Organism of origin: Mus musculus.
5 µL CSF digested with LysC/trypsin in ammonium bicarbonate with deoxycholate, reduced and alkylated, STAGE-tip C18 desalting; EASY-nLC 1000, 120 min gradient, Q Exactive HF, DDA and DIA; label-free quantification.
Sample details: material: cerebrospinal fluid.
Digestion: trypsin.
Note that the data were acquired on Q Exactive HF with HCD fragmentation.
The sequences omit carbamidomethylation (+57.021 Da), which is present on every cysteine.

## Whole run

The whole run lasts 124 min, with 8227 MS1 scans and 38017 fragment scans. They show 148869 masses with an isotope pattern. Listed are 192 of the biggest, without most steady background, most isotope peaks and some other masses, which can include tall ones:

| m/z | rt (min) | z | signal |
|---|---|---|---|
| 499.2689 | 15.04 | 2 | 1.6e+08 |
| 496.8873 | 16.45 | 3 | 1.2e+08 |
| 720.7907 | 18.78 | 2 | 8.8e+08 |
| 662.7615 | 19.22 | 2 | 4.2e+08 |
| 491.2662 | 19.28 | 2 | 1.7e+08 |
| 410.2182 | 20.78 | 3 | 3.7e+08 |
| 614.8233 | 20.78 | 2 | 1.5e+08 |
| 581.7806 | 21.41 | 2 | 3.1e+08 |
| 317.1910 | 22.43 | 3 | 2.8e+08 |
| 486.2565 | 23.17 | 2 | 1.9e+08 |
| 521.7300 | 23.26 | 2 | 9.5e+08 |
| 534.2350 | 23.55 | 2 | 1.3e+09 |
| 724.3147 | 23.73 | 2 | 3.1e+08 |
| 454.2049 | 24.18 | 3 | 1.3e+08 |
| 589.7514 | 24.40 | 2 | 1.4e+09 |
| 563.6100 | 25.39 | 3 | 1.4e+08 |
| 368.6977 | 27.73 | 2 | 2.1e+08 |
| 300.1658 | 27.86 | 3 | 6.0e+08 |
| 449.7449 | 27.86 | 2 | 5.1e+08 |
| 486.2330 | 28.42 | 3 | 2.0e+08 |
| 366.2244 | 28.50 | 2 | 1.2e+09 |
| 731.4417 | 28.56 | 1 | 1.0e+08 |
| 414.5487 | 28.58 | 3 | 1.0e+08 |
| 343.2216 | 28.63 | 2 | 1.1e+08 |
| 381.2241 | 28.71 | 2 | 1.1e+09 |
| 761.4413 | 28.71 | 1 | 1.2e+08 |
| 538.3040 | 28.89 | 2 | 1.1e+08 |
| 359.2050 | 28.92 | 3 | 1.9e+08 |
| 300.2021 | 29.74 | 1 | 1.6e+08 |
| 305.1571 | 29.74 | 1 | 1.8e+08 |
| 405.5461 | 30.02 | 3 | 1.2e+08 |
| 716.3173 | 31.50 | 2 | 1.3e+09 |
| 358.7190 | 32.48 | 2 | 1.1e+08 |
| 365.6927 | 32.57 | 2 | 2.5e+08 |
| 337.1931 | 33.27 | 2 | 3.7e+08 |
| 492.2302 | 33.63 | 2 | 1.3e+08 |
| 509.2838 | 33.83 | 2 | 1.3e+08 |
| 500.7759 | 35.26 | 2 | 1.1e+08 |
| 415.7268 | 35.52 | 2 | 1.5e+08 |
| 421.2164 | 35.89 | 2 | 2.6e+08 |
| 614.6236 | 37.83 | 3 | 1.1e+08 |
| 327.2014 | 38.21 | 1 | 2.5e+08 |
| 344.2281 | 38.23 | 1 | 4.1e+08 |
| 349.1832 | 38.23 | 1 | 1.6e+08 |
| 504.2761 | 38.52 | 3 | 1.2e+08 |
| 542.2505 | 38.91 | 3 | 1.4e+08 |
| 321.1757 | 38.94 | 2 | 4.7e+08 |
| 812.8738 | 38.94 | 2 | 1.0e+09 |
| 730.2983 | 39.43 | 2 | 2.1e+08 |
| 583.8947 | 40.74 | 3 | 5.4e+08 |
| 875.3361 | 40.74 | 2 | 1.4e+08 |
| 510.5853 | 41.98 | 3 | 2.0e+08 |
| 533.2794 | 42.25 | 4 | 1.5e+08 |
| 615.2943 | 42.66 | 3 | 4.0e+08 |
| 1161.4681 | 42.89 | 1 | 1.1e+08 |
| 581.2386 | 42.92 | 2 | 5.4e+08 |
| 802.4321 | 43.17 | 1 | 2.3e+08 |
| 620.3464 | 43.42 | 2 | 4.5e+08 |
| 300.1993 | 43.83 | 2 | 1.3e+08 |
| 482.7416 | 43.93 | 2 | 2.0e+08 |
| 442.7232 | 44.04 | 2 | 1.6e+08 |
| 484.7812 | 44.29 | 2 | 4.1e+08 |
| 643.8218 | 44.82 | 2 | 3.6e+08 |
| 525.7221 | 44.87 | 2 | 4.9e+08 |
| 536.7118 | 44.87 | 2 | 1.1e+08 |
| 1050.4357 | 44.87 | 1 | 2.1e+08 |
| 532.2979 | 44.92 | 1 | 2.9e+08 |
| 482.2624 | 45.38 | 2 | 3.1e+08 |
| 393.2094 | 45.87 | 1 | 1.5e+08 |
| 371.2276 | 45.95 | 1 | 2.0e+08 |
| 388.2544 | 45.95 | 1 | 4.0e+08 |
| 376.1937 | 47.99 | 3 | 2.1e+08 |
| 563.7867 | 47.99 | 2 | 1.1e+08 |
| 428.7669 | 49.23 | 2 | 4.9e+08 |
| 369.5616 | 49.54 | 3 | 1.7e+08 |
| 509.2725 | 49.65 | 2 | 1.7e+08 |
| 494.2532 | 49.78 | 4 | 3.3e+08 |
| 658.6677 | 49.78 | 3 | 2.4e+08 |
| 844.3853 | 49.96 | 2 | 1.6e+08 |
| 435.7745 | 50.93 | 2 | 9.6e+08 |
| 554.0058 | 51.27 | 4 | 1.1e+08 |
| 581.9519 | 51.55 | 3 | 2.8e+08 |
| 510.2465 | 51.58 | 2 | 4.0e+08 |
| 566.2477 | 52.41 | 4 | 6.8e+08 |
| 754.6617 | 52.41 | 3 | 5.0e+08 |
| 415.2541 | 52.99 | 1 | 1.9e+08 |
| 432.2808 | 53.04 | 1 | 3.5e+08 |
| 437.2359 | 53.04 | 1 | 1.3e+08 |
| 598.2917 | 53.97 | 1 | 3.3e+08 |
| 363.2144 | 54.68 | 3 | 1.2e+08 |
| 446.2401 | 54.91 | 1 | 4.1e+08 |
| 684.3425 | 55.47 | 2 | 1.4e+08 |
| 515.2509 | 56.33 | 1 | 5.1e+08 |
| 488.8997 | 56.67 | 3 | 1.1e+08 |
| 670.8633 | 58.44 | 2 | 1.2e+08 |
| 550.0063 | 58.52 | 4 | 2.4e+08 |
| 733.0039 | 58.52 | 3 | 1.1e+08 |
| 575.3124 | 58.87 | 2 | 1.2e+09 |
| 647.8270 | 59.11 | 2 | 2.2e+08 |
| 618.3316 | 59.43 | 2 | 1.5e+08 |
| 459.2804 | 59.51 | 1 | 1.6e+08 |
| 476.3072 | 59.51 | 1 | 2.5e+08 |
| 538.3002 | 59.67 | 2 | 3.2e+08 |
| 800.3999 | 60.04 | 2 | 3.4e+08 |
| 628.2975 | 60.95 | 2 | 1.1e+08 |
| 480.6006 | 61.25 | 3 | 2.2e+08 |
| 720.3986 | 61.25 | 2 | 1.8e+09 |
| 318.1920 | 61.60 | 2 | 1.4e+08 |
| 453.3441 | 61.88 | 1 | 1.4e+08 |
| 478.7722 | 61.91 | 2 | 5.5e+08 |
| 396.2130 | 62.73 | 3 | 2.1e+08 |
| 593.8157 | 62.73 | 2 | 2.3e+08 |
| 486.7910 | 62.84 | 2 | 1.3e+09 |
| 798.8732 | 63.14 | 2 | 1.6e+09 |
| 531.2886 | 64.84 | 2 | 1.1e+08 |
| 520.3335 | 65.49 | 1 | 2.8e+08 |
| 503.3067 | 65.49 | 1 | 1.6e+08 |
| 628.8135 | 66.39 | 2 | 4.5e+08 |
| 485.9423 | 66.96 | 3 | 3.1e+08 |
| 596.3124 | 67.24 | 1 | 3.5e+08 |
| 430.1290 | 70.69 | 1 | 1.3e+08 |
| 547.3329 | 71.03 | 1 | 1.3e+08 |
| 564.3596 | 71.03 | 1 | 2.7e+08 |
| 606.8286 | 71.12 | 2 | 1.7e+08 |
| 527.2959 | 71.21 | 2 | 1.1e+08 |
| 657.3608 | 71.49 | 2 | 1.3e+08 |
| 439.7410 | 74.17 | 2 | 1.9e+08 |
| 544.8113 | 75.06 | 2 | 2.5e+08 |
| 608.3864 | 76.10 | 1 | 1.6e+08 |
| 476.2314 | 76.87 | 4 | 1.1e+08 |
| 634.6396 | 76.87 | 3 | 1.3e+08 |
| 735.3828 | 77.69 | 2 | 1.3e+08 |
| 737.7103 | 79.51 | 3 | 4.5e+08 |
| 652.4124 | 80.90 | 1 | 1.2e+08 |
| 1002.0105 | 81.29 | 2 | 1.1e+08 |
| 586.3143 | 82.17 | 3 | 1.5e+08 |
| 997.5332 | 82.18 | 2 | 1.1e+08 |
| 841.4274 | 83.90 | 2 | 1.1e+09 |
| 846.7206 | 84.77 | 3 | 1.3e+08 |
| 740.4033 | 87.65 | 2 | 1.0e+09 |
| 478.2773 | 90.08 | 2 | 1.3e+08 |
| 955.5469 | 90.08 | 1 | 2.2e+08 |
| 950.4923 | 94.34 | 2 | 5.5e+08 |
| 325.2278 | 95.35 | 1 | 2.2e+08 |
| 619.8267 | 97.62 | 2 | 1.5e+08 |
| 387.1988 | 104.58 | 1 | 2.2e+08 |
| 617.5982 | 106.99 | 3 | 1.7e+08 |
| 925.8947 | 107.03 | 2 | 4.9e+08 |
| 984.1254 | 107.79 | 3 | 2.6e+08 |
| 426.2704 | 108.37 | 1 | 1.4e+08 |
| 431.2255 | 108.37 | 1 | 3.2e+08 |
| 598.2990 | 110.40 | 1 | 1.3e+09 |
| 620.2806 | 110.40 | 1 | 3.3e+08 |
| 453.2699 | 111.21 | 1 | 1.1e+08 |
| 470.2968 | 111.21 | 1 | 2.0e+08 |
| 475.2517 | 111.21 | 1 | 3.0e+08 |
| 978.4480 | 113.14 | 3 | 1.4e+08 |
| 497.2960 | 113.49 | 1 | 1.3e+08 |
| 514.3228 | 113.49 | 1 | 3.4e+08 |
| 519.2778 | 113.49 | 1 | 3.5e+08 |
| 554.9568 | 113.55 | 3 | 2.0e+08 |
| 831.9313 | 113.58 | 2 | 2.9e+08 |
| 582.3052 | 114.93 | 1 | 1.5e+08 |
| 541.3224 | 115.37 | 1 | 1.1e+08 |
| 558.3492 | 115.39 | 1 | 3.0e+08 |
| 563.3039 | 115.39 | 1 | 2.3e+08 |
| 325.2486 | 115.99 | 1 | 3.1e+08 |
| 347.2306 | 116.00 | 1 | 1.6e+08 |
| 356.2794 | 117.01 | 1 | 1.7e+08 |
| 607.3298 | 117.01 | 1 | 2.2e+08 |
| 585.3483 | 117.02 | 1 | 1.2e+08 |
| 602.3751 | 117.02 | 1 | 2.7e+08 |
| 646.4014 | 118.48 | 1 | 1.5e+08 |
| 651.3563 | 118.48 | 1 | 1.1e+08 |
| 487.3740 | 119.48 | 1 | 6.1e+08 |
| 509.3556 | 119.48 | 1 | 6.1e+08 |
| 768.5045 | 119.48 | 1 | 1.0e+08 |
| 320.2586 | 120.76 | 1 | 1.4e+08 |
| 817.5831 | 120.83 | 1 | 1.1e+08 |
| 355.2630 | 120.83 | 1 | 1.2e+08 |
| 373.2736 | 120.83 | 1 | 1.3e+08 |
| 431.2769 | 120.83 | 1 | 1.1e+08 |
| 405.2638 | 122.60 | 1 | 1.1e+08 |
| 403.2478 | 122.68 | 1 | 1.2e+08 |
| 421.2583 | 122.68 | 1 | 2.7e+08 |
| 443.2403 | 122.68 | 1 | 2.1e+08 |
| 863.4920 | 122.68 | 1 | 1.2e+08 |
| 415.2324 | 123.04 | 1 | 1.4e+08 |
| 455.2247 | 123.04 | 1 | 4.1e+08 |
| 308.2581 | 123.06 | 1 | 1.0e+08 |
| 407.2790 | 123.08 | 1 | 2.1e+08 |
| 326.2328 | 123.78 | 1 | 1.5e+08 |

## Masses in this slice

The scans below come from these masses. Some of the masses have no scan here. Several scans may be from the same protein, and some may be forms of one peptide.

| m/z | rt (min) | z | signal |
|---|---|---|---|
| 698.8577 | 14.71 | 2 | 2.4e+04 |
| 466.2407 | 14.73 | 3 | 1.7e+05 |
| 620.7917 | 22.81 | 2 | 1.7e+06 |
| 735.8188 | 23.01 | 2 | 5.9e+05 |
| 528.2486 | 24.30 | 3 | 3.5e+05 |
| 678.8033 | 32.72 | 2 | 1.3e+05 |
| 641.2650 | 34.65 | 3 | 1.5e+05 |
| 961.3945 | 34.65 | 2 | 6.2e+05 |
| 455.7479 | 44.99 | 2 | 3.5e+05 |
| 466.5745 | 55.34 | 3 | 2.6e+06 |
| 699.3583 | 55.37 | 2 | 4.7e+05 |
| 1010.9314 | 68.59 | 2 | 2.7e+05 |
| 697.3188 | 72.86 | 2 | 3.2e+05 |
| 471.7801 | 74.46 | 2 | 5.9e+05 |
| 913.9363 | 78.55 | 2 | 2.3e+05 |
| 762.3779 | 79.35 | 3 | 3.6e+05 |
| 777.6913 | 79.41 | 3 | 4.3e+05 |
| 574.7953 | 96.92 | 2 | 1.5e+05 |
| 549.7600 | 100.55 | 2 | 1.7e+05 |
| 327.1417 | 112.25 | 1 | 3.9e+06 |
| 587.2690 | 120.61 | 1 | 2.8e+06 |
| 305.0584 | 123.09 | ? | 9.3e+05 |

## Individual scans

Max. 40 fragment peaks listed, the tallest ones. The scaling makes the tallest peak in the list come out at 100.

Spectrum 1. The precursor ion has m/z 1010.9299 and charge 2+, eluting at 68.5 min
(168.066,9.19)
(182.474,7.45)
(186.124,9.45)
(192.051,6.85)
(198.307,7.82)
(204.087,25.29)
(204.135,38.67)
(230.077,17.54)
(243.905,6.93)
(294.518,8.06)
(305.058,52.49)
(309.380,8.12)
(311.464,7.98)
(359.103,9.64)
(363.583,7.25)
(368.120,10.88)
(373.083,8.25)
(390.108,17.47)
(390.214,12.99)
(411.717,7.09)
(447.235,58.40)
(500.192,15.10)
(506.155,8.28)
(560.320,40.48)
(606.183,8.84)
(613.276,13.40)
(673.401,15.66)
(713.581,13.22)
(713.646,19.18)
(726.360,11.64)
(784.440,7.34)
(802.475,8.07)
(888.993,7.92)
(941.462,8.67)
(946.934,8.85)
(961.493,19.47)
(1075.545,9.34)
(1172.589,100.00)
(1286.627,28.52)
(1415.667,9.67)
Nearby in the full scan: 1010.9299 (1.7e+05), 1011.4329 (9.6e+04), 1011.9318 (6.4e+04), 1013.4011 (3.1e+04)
Assigned peaks: y(10) (1172.589) | y(4) (447.235) | y(5) (560.320) | y(2) (204.135) | y(11) (1286.627) | y(8) (961.493) | b(2) (230.077) | b(3) (390.108) | y(6) (673.401) | int. PNCQ (500.192) | int. PNCQI (613.276) | y(3) (390.214) | int. PNCQIL (726.360) | y(12) (1415.667) | y(2)-H2O (186.124) | y(9) (1075.545) | b(5) (606.183) | int. CSEE (506.155) | b(3)-NH3 (373.083) | y(7)-NH3 (784.440)
Call: NDCSEENPNCQILGWGK 99%
Source protein: Kallikrein i (Klni, A0A1R3UGK6)

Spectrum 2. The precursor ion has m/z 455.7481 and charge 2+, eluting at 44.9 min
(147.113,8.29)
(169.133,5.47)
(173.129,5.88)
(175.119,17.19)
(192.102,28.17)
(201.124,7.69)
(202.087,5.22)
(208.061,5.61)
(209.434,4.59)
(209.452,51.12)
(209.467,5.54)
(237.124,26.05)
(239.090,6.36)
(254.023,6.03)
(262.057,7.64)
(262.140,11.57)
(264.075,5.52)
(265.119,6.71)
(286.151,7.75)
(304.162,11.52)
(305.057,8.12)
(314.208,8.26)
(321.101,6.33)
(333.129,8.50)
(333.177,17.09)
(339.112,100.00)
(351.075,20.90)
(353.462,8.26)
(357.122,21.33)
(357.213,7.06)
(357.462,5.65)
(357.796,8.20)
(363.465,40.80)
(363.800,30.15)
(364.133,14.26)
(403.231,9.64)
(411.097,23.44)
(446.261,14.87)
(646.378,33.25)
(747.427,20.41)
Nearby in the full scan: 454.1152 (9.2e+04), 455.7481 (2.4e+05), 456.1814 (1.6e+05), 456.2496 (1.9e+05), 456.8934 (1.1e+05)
Assigned peaks: y(6) (646.378) | a(2) (237.124) | y(7) (747.427) | y(3) (333.177) | y(4) (446.261) | y(2) (262.140) | y(1) (147.113) | int. SLL (314.208) | b(2) (265.119)
Call: YTSLLADK 99%
Source protein: Neuroligin-3 (Nlgn3, Q8BYM5)

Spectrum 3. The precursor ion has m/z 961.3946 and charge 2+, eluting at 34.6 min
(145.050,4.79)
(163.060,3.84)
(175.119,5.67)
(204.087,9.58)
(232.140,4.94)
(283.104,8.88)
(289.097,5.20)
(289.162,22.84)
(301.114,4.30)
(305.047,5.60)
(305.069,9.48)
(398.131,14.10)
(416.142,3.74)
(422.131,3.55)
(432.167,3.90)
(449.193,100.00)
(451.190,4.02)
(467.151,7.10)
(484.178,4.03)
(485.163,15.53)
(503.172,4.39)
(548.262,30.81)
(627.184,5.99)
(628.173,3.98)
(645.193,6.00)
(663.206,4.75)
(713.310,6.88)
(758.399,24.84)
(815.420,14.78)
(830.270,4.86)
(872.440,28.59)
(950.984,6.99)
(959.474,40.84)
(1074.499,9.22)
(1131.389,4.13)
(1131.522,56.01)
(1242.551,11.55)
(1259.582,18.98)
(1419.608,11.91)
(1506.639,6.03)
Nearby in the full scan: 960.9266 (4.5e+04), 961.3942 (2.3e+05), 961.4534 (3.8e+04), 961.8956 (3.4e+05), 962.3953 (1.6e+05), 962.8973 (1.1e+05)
Assigned peaks: y(4) (449.193) | y(12) (1131.522) | y(10) (959.474) | y(5) (548.262) | y(9) (872.440) | y(7) (758.399) | y(3) (289.162) | y(13) (1259.582) | b(5)-H2O (485.163) | y(8) (815.420) | b(4)-H2O (398.131) | y(14) (1419.608) | y(13)-NH3 (1242.551) | y(11) (1074.499) | b(3)-H2O (283.104) | y(15) (1506.639) | b(6)-H2O (645.193) | y(1) (175.119) | int. CQ (289.097) | y(2) (232.140) | b(8)-H2O (830.270) | b(6) (663.206) | b(5) (503.172) | b(3) (301.114) | y(4)-NH3 (432.167) | b(4) (416.142)
Call: EGNDSCQGDSGGPLVCGGR 99%
Source protein: Kallikrein i (Klni, A0A1R3UGK6)

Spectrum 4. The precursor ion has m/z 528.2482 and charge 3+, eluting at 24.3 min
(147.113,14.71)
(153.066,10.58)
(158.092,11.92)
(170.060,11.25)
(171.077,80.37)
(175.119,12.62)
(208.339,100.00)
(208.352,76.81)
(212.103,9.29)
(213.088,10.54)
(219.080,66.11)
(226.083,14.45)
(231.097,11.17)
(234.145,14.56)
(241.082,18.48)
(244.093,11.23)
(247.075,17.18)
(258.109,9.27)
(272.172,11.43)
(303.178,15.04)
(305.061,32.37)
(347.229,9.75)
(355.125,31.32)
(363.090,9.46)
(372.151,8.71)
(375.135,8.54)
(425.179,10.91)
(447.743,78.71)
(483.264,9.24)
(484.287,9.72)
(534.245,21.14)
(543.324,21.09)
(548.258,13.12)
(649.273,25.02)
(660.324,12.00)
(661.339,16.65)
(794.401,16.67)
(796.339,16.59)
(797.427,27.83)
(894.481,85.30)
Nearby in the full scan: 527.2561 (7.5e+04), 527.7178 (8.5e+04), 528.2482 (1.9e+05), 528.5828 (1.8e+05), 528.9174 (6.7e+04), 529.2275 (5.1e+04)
Assigned peaks: y(8) (894.481) | y(8) 2+ (447.743) | a(2) (219.080) | y(7) (797.427) | b(2) (247.075) | int. PGQQHL (661.339) | y(1) (147.113) | y(2) (234.145) | int. PGQQH (548.258) | y(12)-NH3 2+ (660.324) | y(3) (347.229) | y(4) (484.287) | y(9) 2+ (483.264) | int. QEN (372.151) | b(3) (375.135)
Call: DMQENAPGQQHLSK 99%
Source protein: Sulfhydryl oxidase 1 (Qsox1, Q8BND5)

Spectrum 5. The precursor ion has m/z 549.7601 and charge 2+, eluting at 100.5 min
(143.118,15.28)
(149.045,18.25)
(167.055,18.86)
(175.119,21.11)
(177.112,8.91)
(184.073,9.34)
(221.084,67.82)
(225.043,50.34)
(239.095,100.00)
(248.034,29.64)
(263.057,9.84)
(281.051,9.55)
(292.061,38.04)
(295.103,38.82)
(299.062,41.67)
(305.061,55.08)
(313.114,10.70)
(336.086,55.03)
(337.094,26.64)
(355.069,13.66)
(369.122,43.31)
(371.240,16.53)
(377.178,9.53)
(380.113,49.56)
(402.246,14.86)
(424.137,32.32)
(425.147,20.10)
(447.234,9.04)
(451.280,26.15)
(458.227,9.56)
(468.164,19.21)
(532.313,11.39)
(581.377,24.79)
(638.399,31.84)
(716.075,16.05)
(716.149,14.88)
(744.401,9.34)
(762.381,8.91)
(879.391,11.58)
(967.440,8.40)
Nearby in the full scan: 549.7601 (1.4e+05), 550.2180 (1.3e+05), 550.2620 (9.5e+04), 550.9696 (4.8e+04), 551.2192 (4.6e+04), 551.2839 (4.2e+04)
Assigned peaks: no ion series assigned
Call: unassigned

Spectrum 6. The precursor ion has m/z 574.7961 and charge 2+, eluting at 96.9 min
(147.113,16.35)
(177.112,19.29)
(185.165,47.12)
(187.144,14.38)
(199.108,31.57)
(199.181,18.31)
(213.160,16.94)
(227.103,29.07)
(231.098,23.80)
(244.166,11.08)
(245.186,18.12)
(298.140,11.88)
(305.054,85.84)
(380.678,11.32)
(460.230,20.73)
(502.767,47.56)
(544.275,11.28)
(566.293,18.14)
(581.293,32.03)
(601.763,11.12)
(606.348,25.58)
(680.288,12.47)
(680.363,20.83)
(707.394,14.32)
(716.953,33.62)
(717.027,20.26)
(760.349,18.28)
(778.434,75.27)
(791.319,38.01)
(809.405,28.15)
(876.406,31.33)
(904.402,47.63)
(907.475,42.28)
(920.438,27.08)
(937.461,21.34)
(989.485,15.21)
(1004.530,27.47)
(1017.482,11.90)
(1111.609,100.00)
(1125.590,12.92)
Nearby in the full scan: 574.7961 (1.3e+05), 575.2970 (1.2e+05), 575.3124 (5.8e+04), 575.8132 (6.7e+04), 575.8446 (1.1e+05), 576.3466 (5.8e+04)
Assigned peaks: y(7) (778.434) | b(9) (904.402) | y(8) (907.475) | b(8) (791.319) | a(9) (876.406) | y(9) (1004.530) | y(5) (606.348) | y(2) (245.186) | y(6) (707.394) | b(10) (1017.482) | int. PEA (298.140)
Call: GSPEATPELLL plus a sodium ion in place of a proton (+21.982 Da), site not determined 90%
Source protein: a variant or close relative of Sulfhydryl oxidase 1 (Qsox1, Q8BND5)

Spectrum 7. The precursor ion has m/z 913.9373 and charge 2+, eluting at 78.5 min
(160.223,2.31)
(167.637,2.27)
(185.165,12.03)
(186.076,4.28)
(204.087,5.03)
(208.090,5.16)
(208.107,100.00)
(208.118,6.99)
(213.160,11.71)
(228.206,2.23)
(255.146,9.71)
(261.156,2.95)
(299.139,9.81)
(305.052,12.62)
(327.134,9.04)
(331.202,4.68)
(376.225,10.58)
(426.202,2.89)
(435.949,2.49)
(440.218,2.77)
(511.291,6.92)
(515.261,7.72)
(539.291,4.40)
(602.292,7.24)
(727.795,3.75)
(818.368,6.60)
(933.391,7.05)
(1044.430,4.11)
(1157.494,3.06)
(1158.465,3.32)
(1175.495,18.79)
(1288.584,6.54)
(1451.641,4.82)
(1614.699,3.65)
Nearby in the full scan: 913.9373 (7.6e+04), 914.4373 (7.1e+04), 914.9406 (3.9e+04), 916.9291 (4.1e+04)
Assigned peaks: y(10) (1175.495) | a(2) (185.165) | b(2) (213.160) | b(3) (376.225) | y(2) (255.146) | y(4) (515.261) | y(5) (602.292) | y(8) (933.391) | a(4) (511.291) | y(7) (818.368) | y(11) (1288.584) | y(12) (1451.641) | b(4) (539.291) | y(9)-NH3 (1044.430) | y(13) (1614.699) | y(10)-NH3 (1158.465) | y(10)-H2O (1157.494) | int. VYY (426.202) | int. YYI (440.218)
Call: LVYYINQDSESPYHV 99%
Source protein: Disintegrin and metalloproteinase domain-containing protein 23 (Adam23, Q9R1V7)

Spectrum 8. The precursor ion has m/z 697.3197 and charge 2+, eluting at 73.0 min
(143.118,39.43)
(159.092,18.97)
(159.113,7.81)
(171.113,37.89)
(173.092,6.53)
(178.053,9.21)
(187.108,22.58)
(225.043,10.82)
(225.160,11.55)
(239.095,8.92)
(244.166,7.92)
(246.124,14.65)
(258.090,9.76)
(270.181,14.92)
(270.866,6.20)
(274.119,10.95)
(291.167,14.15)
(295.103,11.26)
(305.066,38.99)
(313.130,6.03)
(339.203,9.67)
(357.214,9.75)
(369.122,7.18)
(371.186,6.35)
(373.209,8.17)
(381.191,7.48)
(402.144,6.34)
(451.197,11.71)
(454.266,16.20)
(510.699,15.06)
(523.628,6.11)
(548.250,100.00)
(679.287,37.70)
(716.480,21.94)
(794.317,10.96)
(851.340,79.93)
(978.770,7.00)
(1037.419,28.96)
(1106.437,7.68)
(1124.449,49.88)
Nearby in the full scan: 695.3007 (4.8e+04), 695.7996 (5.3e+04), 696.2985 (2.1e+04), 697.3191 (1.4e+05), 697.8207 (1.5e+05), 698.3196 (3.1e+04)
Assigned peaks: y(5) (548.250) | y(8) (851.340) | y(10) (1124.449) | a(2) (143.118) | b(2) (171.113) | y(6) (679.287) | y(9) (1037.419) | int. VS (187.108) | Imm-W (159.092) | y(9)-NH3 2+ (510.699) | b(3) (270.181) | int. SW-CO (246.124) | y(3) (291.167) | y(4) (451.197) | y(7) (794.317) | int. SW (274.119) | int. PC (258.090) | b(4) (357.214) | b(4)-H2O (339.203) | int. VS-CO (159.113) | y(10)-H2O (1106.437) | int. PCGS (402.144)
Call: GLVSWGDMPCGSK 99%
Source protein: Kallikrein i (Klni, A0A1R3UGK6)

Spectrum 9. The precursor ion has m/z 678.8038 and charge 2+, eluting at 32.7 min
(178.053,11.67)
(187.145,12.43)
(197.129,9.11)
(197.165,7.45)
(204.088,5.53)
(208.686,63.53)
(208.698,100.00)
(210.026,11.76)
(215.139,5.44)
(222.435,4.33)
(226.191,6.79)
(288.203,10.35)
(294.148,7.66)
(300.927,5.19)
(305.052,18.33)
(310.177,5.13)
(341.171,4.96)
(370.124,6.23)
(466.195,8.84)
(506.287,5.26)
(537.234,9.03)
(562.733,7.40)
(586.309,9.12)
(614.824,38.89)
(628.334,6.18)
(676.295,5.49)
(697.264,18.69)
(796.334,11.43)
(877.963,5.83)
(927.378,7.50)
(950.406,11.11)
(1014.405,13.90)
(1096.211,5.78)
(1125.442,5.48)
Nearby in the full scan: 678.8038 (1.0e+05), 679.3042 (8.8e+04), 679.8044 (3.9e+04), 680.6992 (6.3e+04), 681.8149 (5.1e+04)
Assigned peaks: y(6) (697.264) | y(9) (1014.405) | a(2) (187.145) | y(7) (796.334) | y(9)-CH4SO (950.406) | b(2)-H2O (197.129) | y(5) (537.234) | y(4) (466.195) | y(2) (294.148) | y(8) (927.378) | y(10)-H2O 2+ (562.733) | y(10)-NH3 (1125.442) | b(2) (215.139)
Call: ITQSMVCAGDM[Oxidation]K 99%
Source protein: Kallikrein i (Klni, A0A1R3UGK6)

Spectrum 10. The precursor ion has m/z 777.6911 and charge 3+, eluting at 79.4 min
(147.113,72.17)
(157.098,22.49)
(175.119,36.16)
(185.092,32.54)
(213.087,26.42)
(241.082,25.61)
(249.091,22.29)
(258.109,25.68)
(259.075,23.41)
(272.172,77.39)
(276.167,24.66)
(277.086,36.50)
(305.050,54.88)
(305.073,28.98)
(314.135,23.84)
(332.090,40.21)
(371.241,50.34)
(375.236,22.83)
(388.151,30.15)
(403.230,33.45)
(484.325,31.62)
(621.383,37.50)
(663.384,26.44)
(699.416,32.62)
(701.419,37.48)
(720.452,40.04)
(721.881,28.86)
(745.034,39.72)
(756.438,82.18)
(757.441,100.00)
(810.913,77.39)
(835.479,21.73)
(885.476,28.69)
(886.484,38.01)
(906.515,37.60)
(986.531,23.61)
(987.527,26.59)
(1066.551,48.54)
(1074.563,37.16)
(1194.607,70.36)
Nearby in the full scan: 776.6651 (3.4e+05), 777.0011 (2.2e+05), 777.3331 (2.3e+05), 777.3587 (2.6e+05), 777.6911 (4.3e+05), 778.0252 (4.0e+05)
Assigned peaks: y(2) (272.172) | y(14) 2+ (810.913) | y(10) (1194.607) | y(3) (371.241) | y(9) (1066.551) | y(6) (720.452) | y(8) (906.515) | y(5) (621.383) | b(2) (277.086) | y(1) (175.119) | y(4) (484.325) | b(2)-CH4SO (213.087) | int. PDT (314.135) | b(2)-H2O (259.075) | a(2) (249.091) | y(7) (835.479)
Call: M[Oxidation]ENGDFPDTIQCADVHLVPR isolated at M+1 95%
Source protein: Kallikrein i (Klni, A0A1R3UGK6)

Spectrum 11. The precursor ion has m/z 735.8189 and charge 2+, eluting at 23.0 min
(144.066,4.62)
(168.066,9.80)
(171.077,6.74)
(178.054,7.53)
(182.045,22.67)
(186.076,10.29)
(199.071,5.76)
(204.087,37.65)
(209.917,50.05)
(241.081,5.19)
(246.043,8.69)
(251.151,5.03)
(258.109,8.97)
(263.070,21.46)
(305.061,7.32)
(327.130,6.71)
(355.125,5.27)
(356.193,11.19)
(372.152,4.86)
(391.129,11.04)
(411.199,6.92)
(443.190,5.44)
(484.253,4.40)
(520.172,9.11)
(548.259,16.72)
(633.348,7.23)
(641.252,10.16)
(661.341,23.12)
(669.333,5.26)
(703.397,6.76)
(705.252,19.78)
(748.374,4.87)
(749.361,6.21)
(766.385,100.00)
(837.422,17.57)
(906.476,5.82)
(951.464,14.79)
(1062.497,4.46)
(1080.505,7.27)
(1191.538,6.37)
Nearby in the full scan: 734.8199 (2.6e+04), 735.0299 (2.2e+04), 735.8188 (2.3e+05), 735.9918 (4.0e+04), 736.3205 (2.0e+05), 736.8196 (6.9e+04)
Assigned peaks: y(7) (766.385) | int. PGQQHL (661.341) | b(2) (263.070) | b(6) (705.252) | y(8) (837.422) | int. PGQQH (548.259) | y(9) (951.464) | y(3) (356.193) | b(3) (391.129) | b(6)-CH4SO (641.252) | b(4) (520.172) | int. QE (258.109) | y(10) (1080.505) | int. PGQQ (411.199) | b(3)-CH4SO (327.130) | y(11)-NH3 (1191.538) | y(7)-NH3 (749.361) | b(2)-CH4SO (199.071) | int. QENA (443.190) | y(6) (669.333) | int. HL (251.151) | y(7)-H2O (748.374) | int. QEN (372.152) | y(10)-H2O (1062.497) | y(4) (484.253)
Call: DM[Oxidation]QENAPGQQHLS 99%
Source protein: Sulfhydryl oxidase 1 (Qsox1, Q8BND5)

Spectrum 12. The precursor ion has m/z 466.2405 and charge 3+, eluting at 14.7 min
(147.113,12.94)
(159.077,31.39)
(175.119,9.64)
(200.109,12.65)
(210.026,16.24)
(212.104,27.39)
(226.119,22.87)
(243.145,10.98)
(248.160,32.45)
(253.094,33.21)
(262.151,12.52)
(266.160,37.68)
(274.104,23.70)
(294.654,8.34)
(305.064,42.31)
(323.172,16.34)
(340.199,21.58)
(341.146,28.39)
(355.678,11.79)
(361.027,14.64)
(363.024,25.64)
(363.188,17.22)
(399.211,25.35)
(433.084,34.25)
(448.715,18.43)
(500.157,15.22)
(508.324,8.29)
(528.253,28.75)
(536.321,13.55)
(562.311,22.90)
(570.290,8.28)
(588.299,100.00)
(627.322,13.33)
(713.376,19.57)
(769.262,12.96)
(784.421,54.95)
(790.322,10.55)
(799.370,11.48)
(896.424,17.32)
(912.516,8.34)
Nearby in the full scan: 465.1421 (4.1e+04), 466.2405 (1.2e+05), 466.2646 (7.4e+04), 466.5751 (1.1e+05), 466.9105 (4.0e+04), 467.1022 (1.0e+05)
Assigned peaks: y(5) (588.299) | y(7) (784.421) | y(2) (248.160) | b(2) (159.077) | int. PQD (341.146) | b(3) (274.104) | y(10) 2+ (562.311) | int. PNK (340.199) | y(3) (363.188) | int. PNKPV (536.321) | y(1) (147.113) | b(7) 2+ (355.678) | y(8) (912.516) | y(5) 2+ (294.654) | y(5)-H2O (570.290)
Call: TGDPNKPVPQDTK 99%
Source protein: Neuroligin-3 (Nlgn3, Q8BYM5)

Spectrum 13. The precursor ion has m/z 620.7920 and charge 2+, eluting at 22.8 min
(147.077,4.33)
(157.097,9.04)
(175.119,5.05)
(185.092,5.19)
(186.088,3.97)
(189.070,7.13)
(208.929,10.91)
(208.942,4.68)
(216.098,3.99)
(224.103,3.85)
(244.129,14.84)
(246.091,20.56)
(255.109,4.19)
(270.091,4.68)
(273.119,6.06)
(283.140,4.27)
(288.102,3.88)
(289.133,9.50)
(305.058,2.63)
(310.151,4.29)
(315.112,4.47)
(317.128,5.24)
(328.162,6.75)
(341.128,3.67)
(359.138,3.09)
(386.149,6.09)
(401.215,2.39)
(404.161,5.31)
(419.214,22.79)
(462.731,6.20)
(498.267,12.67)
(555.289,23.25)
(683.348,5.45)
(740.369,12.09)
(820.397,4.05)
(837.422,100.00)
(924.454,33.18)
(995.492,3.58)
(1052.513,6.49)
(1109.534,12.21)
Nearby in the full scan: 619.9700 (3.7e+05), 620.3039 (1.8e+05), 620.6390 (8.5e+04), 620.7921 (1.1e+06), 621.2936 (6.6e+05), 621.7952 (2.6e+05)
Assigned peaks: y(8) (837.422) | y(9) (924.454) | y(5) (555.289) | y(8) 2+ (419.214) | b(3) (246.091) | y(4) (498.267) | y(12) (1109.534) | y(7) (740.369) | a(4) (289.133) | int. SP-CO (157.097) | b(2) (189.070) | y(11) (1052.513) | y(9) 2+ (462.731) | b(5)-H2O (386.149) | int. GGAS (273.119) | y(6) (683.348) | b(5) (404.161) | b(4) (317.128) | int. SP (185.092) | y(1) (175.119) | int. PGQ (283.140) | y(8)-NH3 (820.397) | int. GAS (216.098) | int. GQ (186.088) | y(10) (995.492) | y(3) (401.215)
Call: MGGASPGQGPPER 99%
Source protein: Sulfhydryl oxidase 1 (Qsox1, Q8BND5)

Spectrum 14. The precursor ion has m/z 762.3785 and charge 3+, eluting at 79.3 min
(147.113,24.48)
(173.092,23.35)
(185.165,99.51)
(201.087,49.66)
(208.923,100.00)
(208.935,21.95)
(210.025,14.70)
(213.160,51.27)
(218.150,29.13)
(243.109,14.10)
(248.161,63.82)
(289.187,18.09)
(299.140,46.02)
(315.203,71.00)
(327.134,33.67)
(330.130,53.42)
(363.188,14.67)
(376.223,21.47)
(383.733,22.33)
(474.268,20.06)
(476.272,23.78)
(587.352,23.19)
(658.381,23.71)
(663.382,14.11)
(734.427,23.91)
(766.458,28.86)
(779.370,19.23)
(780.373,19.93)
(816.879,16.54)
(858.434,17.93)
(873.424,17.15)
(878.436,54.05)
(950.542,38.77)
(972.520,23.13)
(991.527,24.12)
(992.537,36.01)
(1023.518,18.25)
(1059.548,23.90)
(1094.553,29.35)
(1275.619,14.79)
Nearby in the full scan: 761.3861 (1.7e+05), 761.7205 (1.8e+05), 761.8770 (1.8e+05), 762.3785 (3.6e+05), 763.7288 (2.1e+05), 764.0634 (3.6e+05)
Assigned peaks: a(2) (185.165) | y(2) (248.161) | b(2) (213.160) | y(1) (147.113) | y(9) (1059.548) | y(4) (476.272) | y(3)-H2O 2+ (173.092) | y(8) (972.520) | b(3) (376.223) | y(7)-NH3 (858.434) | y(15) 2+ (873.424) | y(14) 2+ (816.879) | y(11) (1275.619) | y(3) (363.188)
Call: LVYYINQDSESPYHVLDTK isolated at M+1 99%
Source protein: Disintegrin and metalloproteinase domain-containing protein 23 (Adam23, Q9R1V7)

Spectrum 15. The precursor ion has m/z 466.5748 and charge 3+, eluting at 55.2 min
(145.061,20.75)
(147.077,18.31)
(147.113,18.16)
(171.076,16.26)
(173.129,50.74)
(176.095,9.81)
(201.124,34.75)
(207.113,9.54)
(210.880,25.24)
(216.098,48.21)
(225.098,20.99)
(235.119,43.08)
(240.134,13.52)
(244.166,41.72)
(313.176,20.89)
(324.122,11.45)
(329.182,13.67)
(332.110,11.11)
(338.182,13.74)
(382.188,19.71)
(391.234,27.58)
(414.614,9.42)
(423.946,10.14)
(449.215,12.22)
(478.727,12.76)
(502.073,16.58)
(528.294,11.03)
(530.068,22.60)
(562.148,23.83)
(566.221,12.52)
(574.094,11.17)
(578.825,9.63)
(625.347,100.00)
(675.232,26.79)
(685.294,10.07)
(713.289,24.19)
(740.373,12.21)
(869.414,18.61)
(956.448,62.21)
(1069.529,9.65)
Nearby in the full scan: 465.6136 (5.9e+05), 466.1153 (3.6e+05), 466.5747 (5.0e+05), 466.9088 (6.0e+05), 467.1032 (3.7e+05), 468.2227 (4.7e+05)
Assigned peaks: y(5) (625.347) | y(8) (956.448) | a(2) (173.129) | int. SGA (216.098) | int. PH (235.119) | y(2) (244.166) | b(2) (201.124) | y(3) (391.234) | y(5) 2+ (313.176) | int. SG (145.061) | int. PHF (382.188) | y(7) (869.414) | y(1) (147.113) | b(4) (329.182) | b(3)-H2O (240.134) | y(8) 2+ (478.727) | y(6) (740.373) | int. SED (332.110) | y(4) (528.294) | y(9) (1069.529)
Call: LSGALSEDPHFPK 99%
Source protein: Sulfhydryl oxidase 1 (Qsox1, Q8BND5)

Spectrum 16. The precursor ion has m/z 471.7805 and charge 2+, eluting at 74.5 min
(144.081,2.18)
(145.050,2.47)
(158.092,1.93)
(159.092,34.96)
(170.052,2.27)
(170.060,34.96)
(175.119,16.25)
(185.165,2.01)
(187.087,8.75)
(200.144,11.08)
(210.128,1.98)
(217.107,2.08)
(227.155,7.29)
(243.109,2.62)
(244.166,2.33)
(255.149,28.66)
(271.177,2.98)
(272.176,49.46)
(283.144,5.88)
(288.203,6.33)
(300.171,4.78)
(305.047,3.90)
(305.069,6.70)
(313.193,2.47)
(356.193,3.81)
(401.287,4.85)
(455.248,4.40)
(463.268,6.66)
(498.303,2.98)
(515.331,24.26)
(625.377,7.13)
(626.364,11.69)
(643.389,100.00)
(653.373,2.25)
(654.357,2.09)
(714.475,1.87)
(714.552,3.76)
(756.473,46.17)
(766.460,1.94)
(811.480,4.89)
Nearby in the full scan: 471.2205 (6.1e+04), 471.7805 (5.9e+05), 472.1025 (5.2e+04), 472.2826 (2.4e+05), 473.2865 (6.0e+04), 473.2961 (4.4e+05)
Assigned peaks: y(5) (643.389) | a(2) (272.176) | y(6) (756.473) | Imm-W (159.092) | y(4) (515.331) | y(1) (175.119) | y(5)-NH3 (626.364) | precursor-NH3 2+ (463.268) | y(2) (288.203) | y(3) (401.287) | b(2) (300.171) | int. IQN (356.193) | y(2)-NH3 (271.177) | y(4)-NH3 (498.303) | int. QN (243.109) | y(1)-NH3 (158.092)
Call: WIQNILR 99%
Source protein: Kallikrein i (Klni, A0A1R3UGK6)

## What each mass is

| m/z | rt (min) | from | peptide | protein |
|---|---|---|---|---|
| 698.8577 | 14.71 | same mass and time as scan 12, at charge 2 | TGDPNKPVPQDTK | Nlgn3 |
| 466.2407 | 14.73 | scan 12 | TGDPNKPVPQDTK | Nlgn3 |
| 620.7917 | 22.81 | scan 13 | MGGASPGQGPPER | Qsox1 |
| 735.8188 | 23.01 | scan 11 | DM[Oxidation]QENAPGQQHLS | Qsox1 |
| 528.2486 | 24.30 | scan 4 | DMQENAPGQQHLSK | Qsox1 |
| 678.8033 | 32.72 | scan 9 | ITQSMVCAGDM[Oxidation]K | Klni |
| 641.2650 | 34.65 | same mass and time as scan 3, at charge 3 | EGNDSCQGDSGGPLVCGGR | Klni |
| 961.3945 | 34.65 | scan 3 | EGNDSCQGDSGGPLVCGGR | Klni |
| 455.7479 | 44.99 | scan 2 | YTSLLADK | Nlgn3 |
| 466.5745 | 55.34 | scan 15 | LSGALSEDPHFPK | Qsox1 |
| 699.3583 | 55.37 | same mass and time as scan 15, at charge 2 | LSGALSEDPHFPK | Qsox1 |
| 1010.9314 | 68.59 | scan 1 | NDCSEENPNCQILGWGK | Klni |
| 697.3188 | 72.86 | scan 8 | GLVSWGDMPCGSK | Klni |
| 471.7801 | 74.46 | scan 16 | WIQNILR | Klni |
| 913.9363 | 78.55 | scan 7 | LVYYINQDSESPYHV | Adam23 |
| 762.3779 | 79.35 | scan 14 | LVYYINQDSESPYHVLDTK isolated at M+1 | Adam23 |
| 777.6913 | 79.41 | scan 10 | M[Oxidation]ENGDFPDTIQCADVHLVPR isolated at M+1 | Klni |
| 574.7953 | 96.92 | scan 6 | GSPEATPELLL plus a sodium ion in place of a proton (+21.982 Da), site not determined | a variant or close relative of Qsox1 |
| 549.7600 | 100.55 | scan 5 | unassigned | - |
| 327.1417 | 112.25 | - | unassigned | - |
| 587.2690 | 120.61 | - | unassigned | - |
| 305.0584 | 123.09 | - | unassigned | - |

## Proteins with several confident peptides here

- Scans 1, 3, 8, 9, 10 and 16: 6 peptides of Kallikrein i (Klni, A0A1R3UGK6). These scans cover residues 145-181, 192-222, 225-237 and 252-258 of its 262 residues.
- Scans 2 and 12: 2 peptides of Neuroligin-3 (Nlgn3, Q8BYM5). These scans cover residues 307-314 and 544-556 of its 825 residues.
- Scans 4, 6, 11, 13 and 15: 5 peptides of Sulfhydryl oxidase 1 (Qsox1, Q8BND5) or of its close relatives.
- Scans 7 and 14: 2 peptides of Disintegrin and metalloproteinase domain-containing protein 23 (Adam23, Q9R1V7). These scans cover residues 114-132 of its 829 residues.